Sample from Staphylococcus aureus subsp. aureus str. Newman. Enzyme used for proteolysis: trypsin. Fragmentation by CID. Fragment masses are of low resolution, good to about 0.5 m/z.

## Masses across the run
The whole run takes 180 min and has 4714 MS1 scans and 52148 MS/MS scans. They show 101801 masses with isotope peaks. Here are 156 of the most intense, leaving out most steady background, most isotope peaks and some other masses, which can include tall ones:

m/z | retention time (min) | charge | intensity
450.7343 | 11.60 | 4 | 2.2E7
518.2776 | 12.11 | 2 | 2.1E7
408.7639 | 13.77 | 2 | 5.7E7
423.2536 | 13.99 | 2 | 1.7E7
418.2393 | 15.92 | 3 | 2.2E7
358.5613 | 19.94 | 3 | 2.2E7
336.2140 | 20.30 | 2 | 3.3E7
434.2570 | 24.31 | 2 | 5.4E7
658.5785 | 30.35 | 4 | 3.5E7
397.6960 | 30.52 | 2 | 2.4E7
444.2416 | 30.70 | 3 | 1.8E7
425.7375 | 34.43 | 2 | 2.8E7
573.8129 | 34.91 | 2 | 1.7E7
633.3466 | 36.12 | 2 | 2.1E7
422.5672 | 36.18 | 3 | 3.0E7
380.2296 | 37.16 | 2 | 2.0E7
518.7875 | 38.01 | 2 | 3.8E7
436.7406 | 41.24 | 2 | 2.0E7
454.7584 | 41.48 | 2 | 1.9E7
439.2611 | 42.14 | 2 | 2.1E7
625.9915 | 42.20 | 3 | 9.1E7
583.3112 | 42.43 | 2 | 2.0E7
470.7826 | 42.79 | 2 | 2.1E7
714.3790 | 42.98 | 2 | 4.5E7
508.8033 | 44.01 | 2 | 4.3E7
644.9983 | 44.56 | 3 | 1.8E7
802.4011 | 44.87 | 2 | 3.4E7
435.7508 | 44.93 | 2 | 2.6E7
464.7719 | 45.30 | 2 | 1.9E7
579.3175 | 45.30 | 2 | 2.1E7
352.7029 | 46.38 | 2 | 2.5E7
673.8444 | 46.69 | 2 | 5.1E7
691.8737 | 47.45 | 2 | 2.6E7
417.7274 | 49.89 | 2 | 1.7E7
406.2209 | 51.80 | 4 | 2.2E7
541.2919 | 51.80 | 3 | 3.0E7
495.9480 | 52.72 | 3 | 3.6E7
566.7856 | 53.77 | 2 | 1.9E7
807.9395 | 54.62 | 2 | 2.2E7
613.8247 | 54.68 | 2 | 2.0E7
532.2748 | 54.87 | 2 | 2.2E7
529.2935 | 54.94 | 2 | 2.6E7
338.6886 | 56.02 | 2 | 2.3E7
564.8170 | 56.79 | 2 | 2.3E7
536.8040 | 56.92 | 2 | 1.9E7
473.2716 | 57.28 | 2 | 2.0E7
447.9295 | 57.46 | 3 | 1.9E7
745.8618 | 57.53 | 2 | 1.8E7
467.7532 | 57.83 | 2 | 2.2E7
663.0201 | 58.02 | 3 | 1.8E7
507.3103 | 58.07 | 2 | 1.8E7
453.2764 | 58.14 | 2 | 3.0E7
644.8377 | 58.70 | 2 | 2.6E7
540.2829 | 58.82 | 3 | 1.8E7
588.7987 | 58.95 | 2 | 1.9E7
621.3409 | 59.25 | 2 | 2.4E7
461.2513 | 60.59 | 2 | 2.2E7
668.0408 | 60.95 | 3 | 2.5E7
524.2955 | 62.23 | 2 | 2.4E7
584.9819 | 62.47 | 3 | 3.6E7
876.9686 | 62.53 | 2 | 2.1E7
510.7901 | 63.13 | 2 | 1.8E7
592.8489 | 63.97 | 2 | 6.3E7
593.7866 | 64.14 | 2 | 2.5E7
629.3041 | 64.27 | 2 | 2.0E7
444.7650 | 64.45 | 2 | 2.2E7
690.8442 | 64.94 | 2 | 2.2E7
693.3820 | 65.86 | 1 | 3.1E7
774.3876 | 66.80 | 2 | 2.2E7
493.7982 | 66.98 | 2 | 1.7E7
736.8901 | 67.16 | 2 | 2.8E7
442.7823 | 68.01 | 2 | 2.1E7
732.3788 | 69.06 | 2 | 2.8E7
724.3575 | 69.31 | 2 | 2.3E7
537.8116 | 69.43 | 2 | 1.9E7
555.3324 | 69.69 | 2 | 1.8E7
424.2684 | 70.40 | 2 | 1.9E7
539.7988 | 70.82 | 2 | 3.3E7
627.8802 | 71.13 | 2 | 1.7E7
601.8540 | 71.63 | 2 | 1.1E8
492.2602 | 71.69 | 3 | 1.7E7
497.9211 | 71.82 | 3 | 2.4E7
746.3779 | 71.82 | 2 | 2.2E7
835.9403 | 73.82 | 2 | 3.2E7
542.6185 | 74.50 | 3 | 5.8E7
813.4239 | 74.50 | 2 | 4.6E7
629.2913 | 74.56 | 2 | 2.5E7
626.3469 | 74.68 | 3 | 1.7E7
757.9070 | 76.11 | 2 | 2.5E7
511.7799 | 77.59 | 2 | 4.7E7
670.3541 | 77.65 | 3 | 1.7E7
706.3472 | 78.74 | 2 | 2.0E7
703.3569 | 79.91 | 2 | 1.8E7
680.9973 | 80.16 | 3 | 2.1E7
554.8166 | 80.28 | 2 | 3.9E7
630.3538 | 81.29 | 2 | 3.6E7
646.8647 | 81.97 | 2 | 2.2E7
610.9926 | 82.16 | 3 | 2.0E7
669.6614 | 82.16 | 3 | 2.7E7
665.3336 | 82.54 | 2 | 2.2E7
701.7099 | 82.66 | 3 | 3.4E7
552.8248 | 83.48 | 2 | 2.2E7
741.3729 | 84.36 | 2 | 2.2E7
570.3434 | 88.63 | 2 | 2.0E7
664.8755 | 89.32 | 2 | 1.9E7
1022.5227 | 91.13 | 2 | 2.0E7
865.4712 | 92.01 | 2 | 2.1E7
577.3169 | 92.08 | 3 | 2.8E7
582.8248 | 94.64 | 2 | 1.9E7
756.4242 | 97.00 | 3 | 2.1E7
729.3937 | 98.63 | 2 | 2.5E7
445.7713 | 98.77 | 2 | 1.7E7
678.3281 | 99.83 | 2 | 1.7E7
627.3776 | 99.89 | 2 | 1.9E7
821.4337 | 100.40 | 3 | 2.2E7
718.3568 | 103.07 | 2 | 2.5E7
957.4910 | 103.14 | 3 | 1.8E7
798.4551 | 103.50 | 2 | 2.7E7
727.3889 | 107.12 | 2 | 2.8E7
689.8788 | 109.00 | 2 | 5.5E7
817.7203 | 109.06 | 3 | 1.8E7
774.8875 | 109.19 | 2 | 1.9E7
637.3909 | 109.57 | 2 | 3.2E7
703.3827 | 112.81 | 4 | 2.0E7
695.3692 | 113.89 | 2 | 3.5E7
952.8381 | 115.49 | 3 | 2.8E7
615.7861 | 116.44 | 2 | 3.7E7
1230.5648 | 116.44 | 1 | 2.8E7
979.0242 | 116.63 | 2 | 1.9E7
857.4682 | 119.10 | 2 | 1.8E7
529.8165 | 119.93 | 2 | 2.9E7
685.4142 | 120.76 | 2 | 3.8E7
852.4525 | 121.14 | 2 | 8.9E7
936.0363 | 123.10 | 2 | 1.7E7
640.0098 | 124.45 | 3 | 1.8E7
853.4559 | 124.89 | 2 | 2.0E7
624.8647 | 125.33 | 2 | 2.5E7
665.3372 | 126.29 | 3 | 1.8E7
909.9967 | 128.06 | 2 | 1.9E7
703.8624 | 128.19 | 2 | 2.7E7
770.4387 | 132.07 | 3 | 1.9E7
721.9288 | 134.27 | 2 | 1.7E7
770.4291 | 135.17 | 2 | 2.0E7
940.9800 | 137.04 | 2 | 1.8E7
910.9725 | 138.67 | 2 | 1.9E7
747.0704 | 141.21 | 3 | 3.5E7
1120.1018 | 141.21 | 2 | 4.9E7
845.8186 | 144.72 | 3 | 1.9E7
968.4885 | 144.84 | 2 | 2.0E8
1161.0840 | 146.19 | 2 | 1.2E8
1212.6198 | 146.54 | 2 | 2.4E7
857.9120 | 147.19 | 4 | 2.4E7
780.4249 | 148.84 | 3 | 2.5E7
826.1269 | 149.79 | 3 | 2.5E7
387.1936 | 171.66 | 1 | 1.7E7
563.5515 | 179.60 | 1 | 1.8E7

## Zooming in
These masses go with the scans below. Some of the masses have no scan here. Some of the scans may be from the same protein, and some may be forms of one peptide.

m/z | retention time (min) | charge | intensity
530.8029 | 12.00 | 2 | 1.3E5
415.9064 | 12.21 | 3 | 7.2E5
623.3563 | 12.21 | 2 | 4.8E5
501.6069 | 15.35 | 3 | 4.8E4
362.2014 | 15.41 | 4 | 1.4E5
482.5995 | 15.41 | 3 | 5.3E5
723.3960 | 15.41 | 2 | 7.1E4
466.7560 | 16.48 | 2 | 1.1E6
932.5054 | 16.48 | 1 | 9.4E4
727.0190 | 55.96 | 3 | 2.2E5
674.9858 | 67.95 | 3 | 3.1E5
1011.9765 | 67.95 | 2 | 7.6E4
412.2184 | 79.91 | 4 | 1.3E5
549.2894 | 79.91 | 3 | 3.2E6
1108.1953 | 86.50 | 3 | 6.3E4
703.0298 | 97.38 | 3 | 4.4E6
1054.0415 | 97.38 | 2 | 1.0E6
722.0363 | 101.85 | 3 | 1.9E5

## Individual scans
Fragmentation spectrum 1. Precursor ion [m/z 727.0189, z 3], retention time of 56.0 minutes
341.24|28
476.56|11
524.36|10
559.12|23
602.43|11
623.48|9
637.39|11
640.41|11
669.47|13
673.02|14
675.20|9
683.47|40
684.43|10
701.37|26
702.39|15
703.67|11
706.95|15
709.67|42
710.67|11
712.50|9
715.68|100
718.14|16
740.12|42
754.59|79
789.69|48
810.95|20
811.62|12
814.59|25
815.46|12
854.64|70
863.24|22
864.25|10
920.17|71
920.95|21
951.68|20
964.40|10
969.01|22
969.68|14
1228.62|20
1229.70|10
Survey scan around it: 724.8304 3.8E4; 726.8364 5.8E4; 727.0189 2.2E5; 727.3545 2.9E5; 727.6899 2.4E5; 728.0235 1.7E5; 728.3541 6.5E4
Matches: {"RIC[+57.0215]ESC[+57.0215]GTTYHLVFNPPK": 0.90}
From: Adenylate kinase (adk, P65201)
Explained peaks: 341.24 = y3, 476.56 = y8^2+, 524.36 = b9-18^2+, 559.12 = b4, 602.43 = y5, 637.39 = y16^3+, 683.47 = b11^2+, 701.37 = y6, 702.39 = y6 isotope, 740.12 = b12^2+, 789.69 = b13^2+, 810.95 = y14^2+, 814.59 = y7, 815.46 = y7 isotope, 863.24 = b7 or b14^2+, 920.17 = b15^2+, 951.68 = y8, 964.40 = b8, 1228.62 = b10, 1229.70 = b10 isotope

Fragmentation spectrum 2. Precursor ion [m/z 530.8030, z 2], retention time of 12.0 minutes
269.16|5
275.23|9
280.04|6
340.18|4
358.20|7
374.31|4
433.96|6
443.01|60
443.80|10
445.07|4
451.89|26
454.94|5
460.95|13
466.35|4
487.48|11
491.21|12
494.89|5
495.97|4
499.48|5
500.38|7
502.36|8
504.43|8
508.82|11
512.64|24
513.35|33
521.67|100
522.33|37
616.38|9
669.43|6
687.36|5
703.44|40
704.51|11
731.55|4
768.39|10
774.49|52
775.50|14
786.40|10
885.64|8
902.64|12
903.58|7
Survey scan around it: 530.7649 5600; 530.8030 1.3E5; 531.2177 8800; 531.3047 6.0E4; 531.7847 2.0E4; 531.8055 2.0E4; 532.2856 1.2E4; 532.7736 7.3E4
Matches: {"GTQASEIVKK": 0.99}
From: Adenylate kinase (adk, P65201)
Explained peaks: 269.16 = b3-18, 275.23 = y2, 340.18 = b4-18, 358.20 = b4, 374.31 = y3, 443.01 = y8-18^2+, 445.07 = b5, 451.89 = y8^2+, 487.48 = y4, 502.36 = y9^2+, 521.67 = prec-18^2+, 616.38 = y5, 669.43 = b7-18, 687.36 = b7, 703.44 = y6, 704.51 = y6 isotope, 768.39 = b8-18, 774.49 = y7, 775.50 = y7 isotope, 786.40 = b8, 902.64 = y8, 903.58 = y8 isotope

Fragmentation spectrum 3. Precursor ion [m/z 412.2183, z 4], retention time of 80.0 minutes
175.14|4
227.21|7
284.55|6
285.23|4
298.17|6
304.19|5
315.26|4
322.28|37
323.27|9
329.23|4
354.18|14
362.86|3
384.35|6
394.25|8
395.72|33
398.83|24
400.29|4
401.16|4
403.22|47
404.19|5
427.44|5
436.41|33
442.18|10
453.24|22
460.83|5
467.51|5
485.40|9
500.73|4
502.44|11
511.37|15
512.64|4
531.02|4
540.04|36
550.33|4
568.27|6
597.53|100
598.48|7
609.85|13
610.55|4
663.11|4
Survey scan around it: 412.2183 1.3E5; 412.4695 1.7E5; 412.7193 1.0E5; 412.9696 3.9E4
Matches: {"KFPIPHISTGDMFR": 0.90}
From: Adenylate kinase (adk, P65201)
Explained peaks: 175.14 = y1, 322.28 = y2, 453.24 = y3, 460.83 = b8^2+, 502.44 = b9-18^2+, 511.37 = b9^2+, 540.04 = b10^2+, 550.33 = y4-18, 568.27 = y4, 597.53 = b11^2+

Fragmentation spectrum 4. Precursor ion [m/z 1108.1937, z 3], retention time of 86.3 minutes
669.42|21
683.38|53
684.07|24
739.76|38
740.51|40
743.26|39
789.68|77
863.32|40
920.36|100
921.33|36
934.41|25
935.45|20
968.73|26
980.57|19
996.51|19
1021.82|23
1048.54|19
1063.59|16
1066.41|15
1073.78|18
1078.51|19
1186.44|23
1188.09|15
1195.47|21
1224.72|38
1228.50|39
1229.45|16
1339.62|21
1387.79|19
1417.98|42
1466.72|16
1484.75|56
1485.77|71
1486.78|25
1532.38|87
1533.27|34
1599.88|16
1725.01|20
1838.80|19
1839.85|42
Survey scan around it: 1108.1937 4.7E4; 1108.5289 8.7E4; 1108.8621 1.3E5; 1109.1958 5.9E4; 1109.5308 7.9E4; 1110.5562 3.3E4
Relative to scan 1, this peptide measures about 1143.52 Da heavier. Recurring here: that scan's b10, b11^2+, b12^2+, b13^2+ and b15^2+. Shifted by that mass: that scan's y3 to 1484.75 (y14 here).
Matches: {"RIC[+57.0215]ESC[+57.0215]GTTYHLVFNPPKVEGIC[+57.0215]DIDGGK": 0.90}
From: Adenylate kinase (adk, P65201)
Explained peaks: 683.38 = b11^2+, 739.76 = b12^2+, 743.26 = y14^2+, 789.68 = b13^2+, 863.32 = b7, 920.36 = b15^2+, 934.41 = y9, 968.73 = b16^2+, 1021.82 = b26^3+, 1063.59 = y10, 1186.44 = b20-18^2+ or b20-17^2+, 1195.47 = b20^2+, 1228.50 = b10, 1229.45 = b10 isotope, 1339.62 = y24^2+, 1387.79 = y13, 1417.98 = b24^2+, 1466.72 = y14-18, 1484.75 = y14, 1725.01 = b14, 1838.80 = b15

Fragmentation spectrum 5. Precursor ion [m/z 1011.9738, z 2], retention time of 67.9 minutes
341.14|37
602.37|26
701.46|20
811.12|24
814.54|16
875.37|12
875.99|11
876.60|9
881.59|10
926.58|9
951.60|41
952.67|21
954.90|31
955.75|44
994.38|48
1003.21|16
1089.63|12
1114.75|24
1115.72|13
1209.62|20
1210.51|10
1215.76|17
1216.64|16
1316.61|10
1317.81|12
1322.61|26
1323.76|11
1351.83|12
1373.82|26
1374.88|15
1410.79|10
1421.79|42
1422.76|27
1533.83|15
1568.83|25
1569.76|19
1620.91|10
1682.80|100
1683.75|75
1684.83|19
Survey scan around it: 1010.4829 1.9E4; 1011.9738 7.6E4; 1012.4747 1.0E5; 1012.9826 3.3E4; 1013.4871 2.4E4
Against scan 1, the neutral mass is about 156.10 Da lighter. Shared peaks include scan 1's y3, y5, y6, y7, y8 and y14^2+.
Matches: {"IC[+57.0215]ESC[+57.0215]GTTYHLVFNPPK": 0.99}
From: Adenylate kinase (adk, P65201)
Explained peaks: 341.14 = y3, 602.37 = y5, 701.46 = y6, 811.12 = y14^2+, 814.54 = y7, 875.37 = y15^2+, 951.60 = y8, 952.67 = y8 isotope, 955.75 = y16^2+, 1003.21 = prec-18^2+, 1114.75 = y9, 1115.72 = y9 isotope, 1209.62 = b10, 1210.51 = b10 isotope, 1215.76 = y10, 1216.64 = y10 isotope, 1322.61 = b11, 1323.76 = b11 isotope, 1373.82 = y12, 1374.88 = y12 isotope, 1421.79 = b12, 1422.76 = b12 isotope, 1533.83 = y13, 1568.83 = b13, 1569.76 = b13 isotope, 1620.91 = y14, 1682.80 = b14, 1683.75 = b14 isotope

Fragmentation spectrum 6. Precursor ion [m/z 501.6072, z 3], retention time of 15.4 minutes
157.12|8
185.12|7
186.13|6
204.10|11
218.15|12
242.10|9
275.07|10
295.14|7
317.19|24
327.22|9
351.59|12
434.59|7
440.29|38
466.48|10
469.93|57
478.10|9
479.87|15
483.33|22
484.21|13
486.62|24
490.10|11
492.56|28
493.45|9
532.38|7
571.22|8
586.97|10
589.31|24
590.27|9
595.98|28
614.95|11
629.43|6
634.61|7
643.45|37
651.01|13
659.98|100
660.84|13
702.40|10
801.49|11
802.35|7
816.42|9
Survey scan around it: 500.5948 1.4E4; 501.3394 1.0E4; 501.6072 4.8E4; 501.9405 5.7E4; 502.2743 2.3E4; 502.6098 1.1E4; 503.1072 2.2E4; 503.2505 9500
Matches: {"AIKEETELGK[+57.0215]EAK": 0.45, "AIKEETELGKE[+57.0215]AK": 0.20, "AIKEETELGKEAK[+57.0215]": 0.10}
From: Adenylate kinase (adk, P65201), if the peptide is right
Explained peaks (top candidate): 185.12 = b2, 218.15 = y2, 351.59 = y6^2+, 440.29 = y11^3+, 486.62 = b9^2+, 532.38 = y4, 571.22 = b5, 586.97 = y10-18^2+, 589.31 = y5, 590.27 = y5 isotope, 595.98 = y10^2+, 634.61 = b11-18^2+, 643.45 = b11^2+, 651.01 = y11-18^2+, 659.98 = y11^2+, 702.40 = y6, 801.49 = b7, 802.35 = b7 isotope

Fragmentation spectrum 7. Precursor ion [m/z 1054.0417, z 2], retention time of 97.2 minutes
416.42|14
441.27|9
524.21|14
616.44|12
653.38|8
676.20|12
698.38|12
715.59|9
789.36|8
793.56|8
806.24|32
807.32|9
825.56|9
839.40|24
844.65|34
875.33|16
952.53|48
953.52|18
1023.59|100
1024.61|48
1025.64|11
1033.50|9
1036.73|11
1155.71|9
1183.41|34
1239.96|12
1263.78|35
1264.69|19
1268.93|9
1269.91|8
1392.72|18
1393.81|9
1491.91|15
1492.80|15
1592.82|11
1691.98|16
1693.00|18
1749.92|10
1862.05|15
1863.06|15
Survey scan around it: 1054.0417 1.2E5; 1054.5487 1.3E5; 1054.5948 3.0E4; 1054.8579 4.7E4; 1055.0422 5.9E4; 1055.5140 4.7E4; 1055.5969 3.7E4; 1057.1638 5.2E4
Matches: {"SYMDRGELVPDEVTVGIVK": 0.99}
From: Adenylate kinase (adk, P65201)
Explained peaks: 416.42 = y4, 616.44 = y6, 653.38 = b5, 715.59 = y7, 806.24 = y15^2+, 839.40 = b7, 844.65 = y8, 875.33 = b16^2+, 952.53 = b8, 953.52 = b8 isotope, 1023.59 = a9, 1155.71 = y11, 1263.78 = b11, 1264.69 = b11 isotope, 1268.93 = y12, 1269.91 = y12 isotope, 1392.72 = b12, 1393.81 = b12 isotope, 1491.91 = b13, 1492.80 = b13 isotope, 1592.82 = b14, 1691.98 = b15, 1693.00 = b15 isotope, 1862.05 = b17, 1863.06 = b17 isotope

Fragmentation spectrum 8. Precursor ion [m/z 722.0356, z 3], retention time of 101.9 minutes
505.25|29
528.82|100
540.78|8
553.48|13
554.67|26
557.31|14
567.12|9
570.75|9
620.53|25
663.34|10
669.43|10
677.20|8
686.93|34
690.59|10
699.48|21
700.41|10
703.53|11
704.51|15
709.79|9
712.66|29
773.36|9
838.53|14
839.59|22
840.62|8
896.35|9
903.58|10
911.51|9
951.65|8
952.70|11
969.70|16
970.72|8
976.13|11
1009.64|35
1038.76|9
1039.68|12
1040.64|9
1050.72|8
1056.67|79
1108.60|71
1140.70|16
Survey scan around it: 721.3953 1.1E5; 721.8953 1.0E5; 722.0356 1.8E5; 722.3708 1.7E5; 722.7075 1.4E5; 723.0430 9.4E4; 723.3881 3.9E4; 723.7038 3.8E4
Matches: {"[+57.0215]-SYMDRGELVPDEVTVGIVK": 0.30}
From: Adenylate kinase (adk, P65201), if the peptide is right
Explained peaks: 505.25 = b8^2+, 528.82 = y10^2+, 699.48 = y13^2+, 896.35 = b7, 903.58 = b16^2+, 1009.64 = b8 or b18^2+, 1056.67 = y10, 1108.60 = b9

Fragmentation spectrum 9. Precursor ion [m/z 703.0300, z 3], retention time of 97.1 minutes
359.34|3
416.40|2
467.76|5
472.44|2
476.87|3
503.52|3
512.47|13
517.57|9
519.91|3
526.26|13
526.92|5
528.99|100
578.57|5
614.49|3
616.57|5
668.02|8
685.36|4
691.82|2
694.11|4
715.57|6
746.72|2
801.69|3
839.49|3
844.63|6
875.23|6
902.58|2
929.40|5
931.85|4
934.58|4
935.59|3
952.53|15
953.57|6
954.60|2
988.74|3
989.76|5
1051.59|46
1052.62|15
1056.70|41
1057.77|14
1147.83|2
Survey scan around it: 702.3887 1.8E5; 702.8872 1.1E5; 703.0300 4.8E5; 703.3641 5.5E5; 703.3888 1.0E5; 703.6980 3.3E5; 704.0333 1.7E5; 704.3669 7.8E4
Same neutral mass as scan 7, at another charge and at about the same time. The peaks in common include that scan's b7, b8, b16^2+, y4, y6, y7 and y8.
Matches: {"SYMDRGELVPDEVTVGIVK": 0.99}
From: Adenylate kinase (adk, P65201)
Explained peaks: 359.34 = y3, 416.40 = y4, 476.87 = b8^2+, 517.57 = b9-18^2+, 519.91 = y10-18^2+, 526.26 = b9^2+, 528.99 = y10^2+, 578.57 = y11^2+, 616.57 = y6, 715.57 = y7, 839.49 = b7, 844.63 = y8, 875.23 = b16^2+, 934.58 = b8-18, 935.59 = b8-18 isotope, 952.53 = b8, 953.57 = b8 isotope, 1051.59 = b9, 1052.62 = b9 isotope, 1056.70 = y10, 1057.77 = y10 isotope

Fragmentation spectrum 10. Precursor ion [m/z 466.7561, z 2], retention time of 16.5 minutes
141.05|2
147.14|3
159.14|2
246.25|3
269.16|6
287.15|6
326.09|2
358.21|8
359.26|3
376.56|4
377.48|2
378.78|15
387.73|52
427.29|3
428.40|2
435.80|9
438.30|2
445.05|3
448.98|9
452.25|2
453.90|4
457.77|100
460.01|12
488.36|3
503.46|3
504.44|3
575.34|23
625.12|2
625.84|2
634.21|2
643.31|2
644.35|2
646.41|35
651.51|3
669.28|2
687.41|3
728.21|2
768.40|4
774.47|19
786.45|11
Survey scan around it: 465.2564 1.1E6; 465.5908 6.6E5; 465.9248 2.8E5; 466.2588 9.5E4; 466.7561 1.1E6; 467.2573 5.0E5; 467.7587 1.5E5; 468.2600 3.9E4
Compared with scan 2, the neutral mass is about 128.09 Da lighter. The peaks in common include scan 2's b4, b7 and b8. Shifted by that mass: that scan's y2 to 147.14 (y1 here), y3 to 246.25 (y2 here), y4 to 359.26 (y3 here), y5 to 488.36 (y4 here), y6 to 575.34 (y5 here).
Matches: {"GTQASEIVK": 0.99}
From: Adenylate kinase (adk, P65201)
Explained peaks: 141.05 = b2-18, 147.14 = y1, 159.14 = b2, 246.25 = y2, 269.16 = b3-18, 287.15 = b3, 358.21 = b4, 359.26 = y3, 378.78 = y7-18^2+, 387.73 = y7^2+, 427.29 = b5-18, 457.77 = prec-18^2+, 488.36 = y4, 575.34 = y5, 646.41 = y6, 687.41 = b7, 768.40 = b8-18, 774.47 = y7, 786.45 = b8

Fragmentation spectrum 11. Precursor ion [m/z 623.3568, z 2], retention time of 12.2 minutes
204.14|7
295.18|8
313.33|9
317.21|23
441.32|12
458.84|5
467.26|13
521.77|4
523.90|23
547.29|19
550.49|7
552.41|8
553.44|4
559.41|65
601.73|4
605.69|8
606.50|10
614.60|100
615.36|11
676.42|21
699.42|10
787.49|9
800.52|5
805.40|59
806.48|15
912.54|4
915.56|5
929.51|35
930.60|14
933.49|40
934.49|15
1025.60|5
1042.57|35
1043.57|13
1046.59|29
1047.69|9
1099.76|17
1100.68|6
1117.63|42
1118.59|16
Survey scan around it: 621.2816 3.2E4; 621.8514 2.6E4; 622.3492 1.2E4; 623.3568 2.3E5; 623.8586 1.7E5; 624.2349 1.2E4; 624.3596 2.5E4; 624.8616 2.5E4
Matches: {"KAIKEETELGK": 0.99}
From: Adenylate kinase (adk, P65201)
Explained peaks: 204.14 = y2, 295.18 = b3-18, 313.33 = b3, 317.21 = y3, 441.32 = b4, 467.26 = y8^2+, 521.77 = b9^2+, 523.90 = y9^2+, 547.29 = y5, 552.41 = b5-18, 559.41 = y10^2+, 614.60 = prec-18^2+, 676.42 = y6, 699.42 = b6, 787.49 = y7-18, 800.52 = b7, 805.40 = y7, 806.48 = y7 isotope, 912.54 = b8-17, 915.56 = y8-18, 929.51 = b8, 930.60 = b8 isotope, 933.49 = y8, 934.49 = y8 isotope, 1025.60 = b9-17, 1042.57 = b9, 1043.57 = b9 isotope, 1046.59 = y9, 1047.69 = y9 isotope, 1099.76 = b10, 1117.63 = y10, 1118.59 = y10 isotope

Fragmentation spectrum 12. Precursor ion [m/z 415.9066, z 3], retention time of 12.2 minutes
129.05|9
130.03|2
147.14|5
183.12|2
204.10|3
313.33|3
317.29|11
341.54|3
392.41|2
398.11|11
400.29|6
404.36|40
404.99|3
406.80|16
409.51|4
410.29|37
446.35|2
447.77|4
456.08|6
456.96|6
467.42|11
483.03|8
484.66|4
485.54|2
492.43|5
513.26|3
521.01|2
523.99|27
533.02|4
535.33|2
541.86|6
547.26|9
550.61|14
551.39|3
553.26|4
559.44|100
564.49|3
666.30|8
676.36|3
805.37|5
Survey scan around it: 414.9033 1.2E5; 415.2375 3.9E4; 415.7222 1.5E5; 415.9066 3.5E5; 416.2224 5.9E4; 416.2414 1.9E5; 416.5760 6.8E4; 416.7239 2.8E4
The same neutral mass as scan 11, in a different charge state and at about the same time. The peaks in common include scan 11's y2, y3, y5, y6, y7, y8^2+, y9^2+ and y10^2+.
Matches: {"KAIKEETELGK": 0.99}
From: Adenylate kinase (adk, P65201)
Explained peaks: 129.05 = y1-18, 147.14 = y1, 183.12 = b2-17, 204.10 = y2, 313.33 = b3, 317.29 = y3, 410.29 = prec-18^3+, 446.35 = y4, 467.42 = y8^2+, 523.99 = y9^2+, 547.26 = y5, 550.61 = b10^2+ or y10-18^2+, 559.44 = y10^2+, 676.36 = y6, 805.37 = y7

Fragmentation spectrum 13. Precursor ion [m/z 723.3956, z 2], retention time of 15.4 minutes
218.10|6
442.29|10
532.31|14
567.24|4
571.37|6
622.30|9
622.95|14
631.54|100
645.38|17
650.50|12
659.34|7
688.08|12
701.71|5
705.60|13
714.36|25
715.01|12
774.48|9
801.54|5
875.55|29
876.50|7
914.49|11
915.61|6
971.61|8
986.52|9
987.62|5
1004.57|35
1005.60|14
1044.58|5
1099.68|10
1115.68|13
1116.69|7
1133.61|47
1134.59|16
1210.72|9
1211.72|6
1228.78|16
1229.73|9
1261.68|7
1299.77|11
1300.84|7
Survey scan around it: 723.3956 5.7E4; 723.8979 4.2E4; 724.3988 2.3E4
Matches: {"AIKEETELGKEAK": 0.99}
From: Adenylate kinase (adk, P65201)
Explained peaks: 218.10 = y2, 442.29 = b4, 532.31 = y5, 567.24 = y10^2+, 571.37 = b5, 631.54 = y11^2+, 645.38 = y6, 650.50 = b12^2+, 688.08 = y12^2+, 714.36 = prec-18^2+, 774.48 = y7, 801.54 = b7, 875.55 = y8, 876.50 = y8 isotope, 914.49 = b8, 915.61 = b8 isotope, 971.61 = b9, 986.52 = y9-18, 1004.57 = y9, 1005.60 = y9 isotope, 1099.68 = b10, 1115.68 = y10-18, 1116.69 = y10-18 isotope, 1133.61 = y10, 1134.59 = y10 isotope, 1210.72 = b11-18, 1228.78 = b11, 1229.73 = b11 isotope, 1261.68 = y11, 1299.77 = b12, 1300.84 = b12 isotope

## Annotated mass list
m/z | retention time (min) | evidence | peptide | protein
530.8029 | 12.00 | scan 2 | GTQASEIVKK | adk
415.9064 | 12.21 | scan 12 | KAIKEETELGK | adk
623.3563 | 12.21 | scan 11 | KAIKEETELGK | adk
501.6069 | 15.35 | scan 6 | AIKEETELGK[+57.0215]EAK (only a guess) | adk, if the peptide is right
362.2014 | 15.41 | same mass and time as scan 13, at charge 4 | AIKEETELGKEAK | adk
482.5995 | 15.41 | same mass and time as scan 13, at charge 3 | AIKEETELGKEAK | adk
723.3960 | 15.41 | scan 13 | AIKEETELGKEAK | adk
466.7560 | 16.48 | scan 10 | GTQASEIVK | adk
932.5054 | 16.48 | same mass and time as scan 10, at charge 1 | GTQASEIVK | adk
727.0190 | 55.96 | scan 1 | RIC[+57.0215]ESC[+57.0215]GTTYHLVFNPPK | adk
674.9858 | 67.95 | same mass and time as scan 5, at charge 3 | IC[+57.0215]ESC[+57.0215]GTTYHLVFNPPK | adk
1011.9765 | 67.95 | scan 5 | IC[+57.0215]ESC[+57.0215]GTTYHLVFNPPK | adk
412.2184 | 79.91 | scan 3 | KFPIPHISTGDMFR | adk
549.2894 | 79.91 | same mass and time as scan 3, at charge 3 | KFPIPHISTGDMFR | adk
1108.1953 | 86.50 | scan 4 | RIC[+57.0215]ESC[+57.0215]GTTYHLVFNPPKVEGIC[+57.0215]DIDGGK | adk
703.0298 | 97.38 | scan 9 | SYMDRGELVPDEVTVGIVK | adk
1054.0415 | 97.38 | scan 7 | SYMDRGELVPDEVTVGIVK | adk
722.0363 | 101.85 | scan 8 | [+57.0215]-SYMDRGELVPDEVTVGIVK (only a guess) | adk, if the peptide is right

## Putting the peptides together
- Scans 1, 2, 3, 4, 5, 7, 9, 10, 11, 12 and 13: 9 peptides of Adenylate kinase (adk, P65201). These scans cover residues 14-69 and 128-156 of its 215 residues. Scans 6 and 8 may belong here too.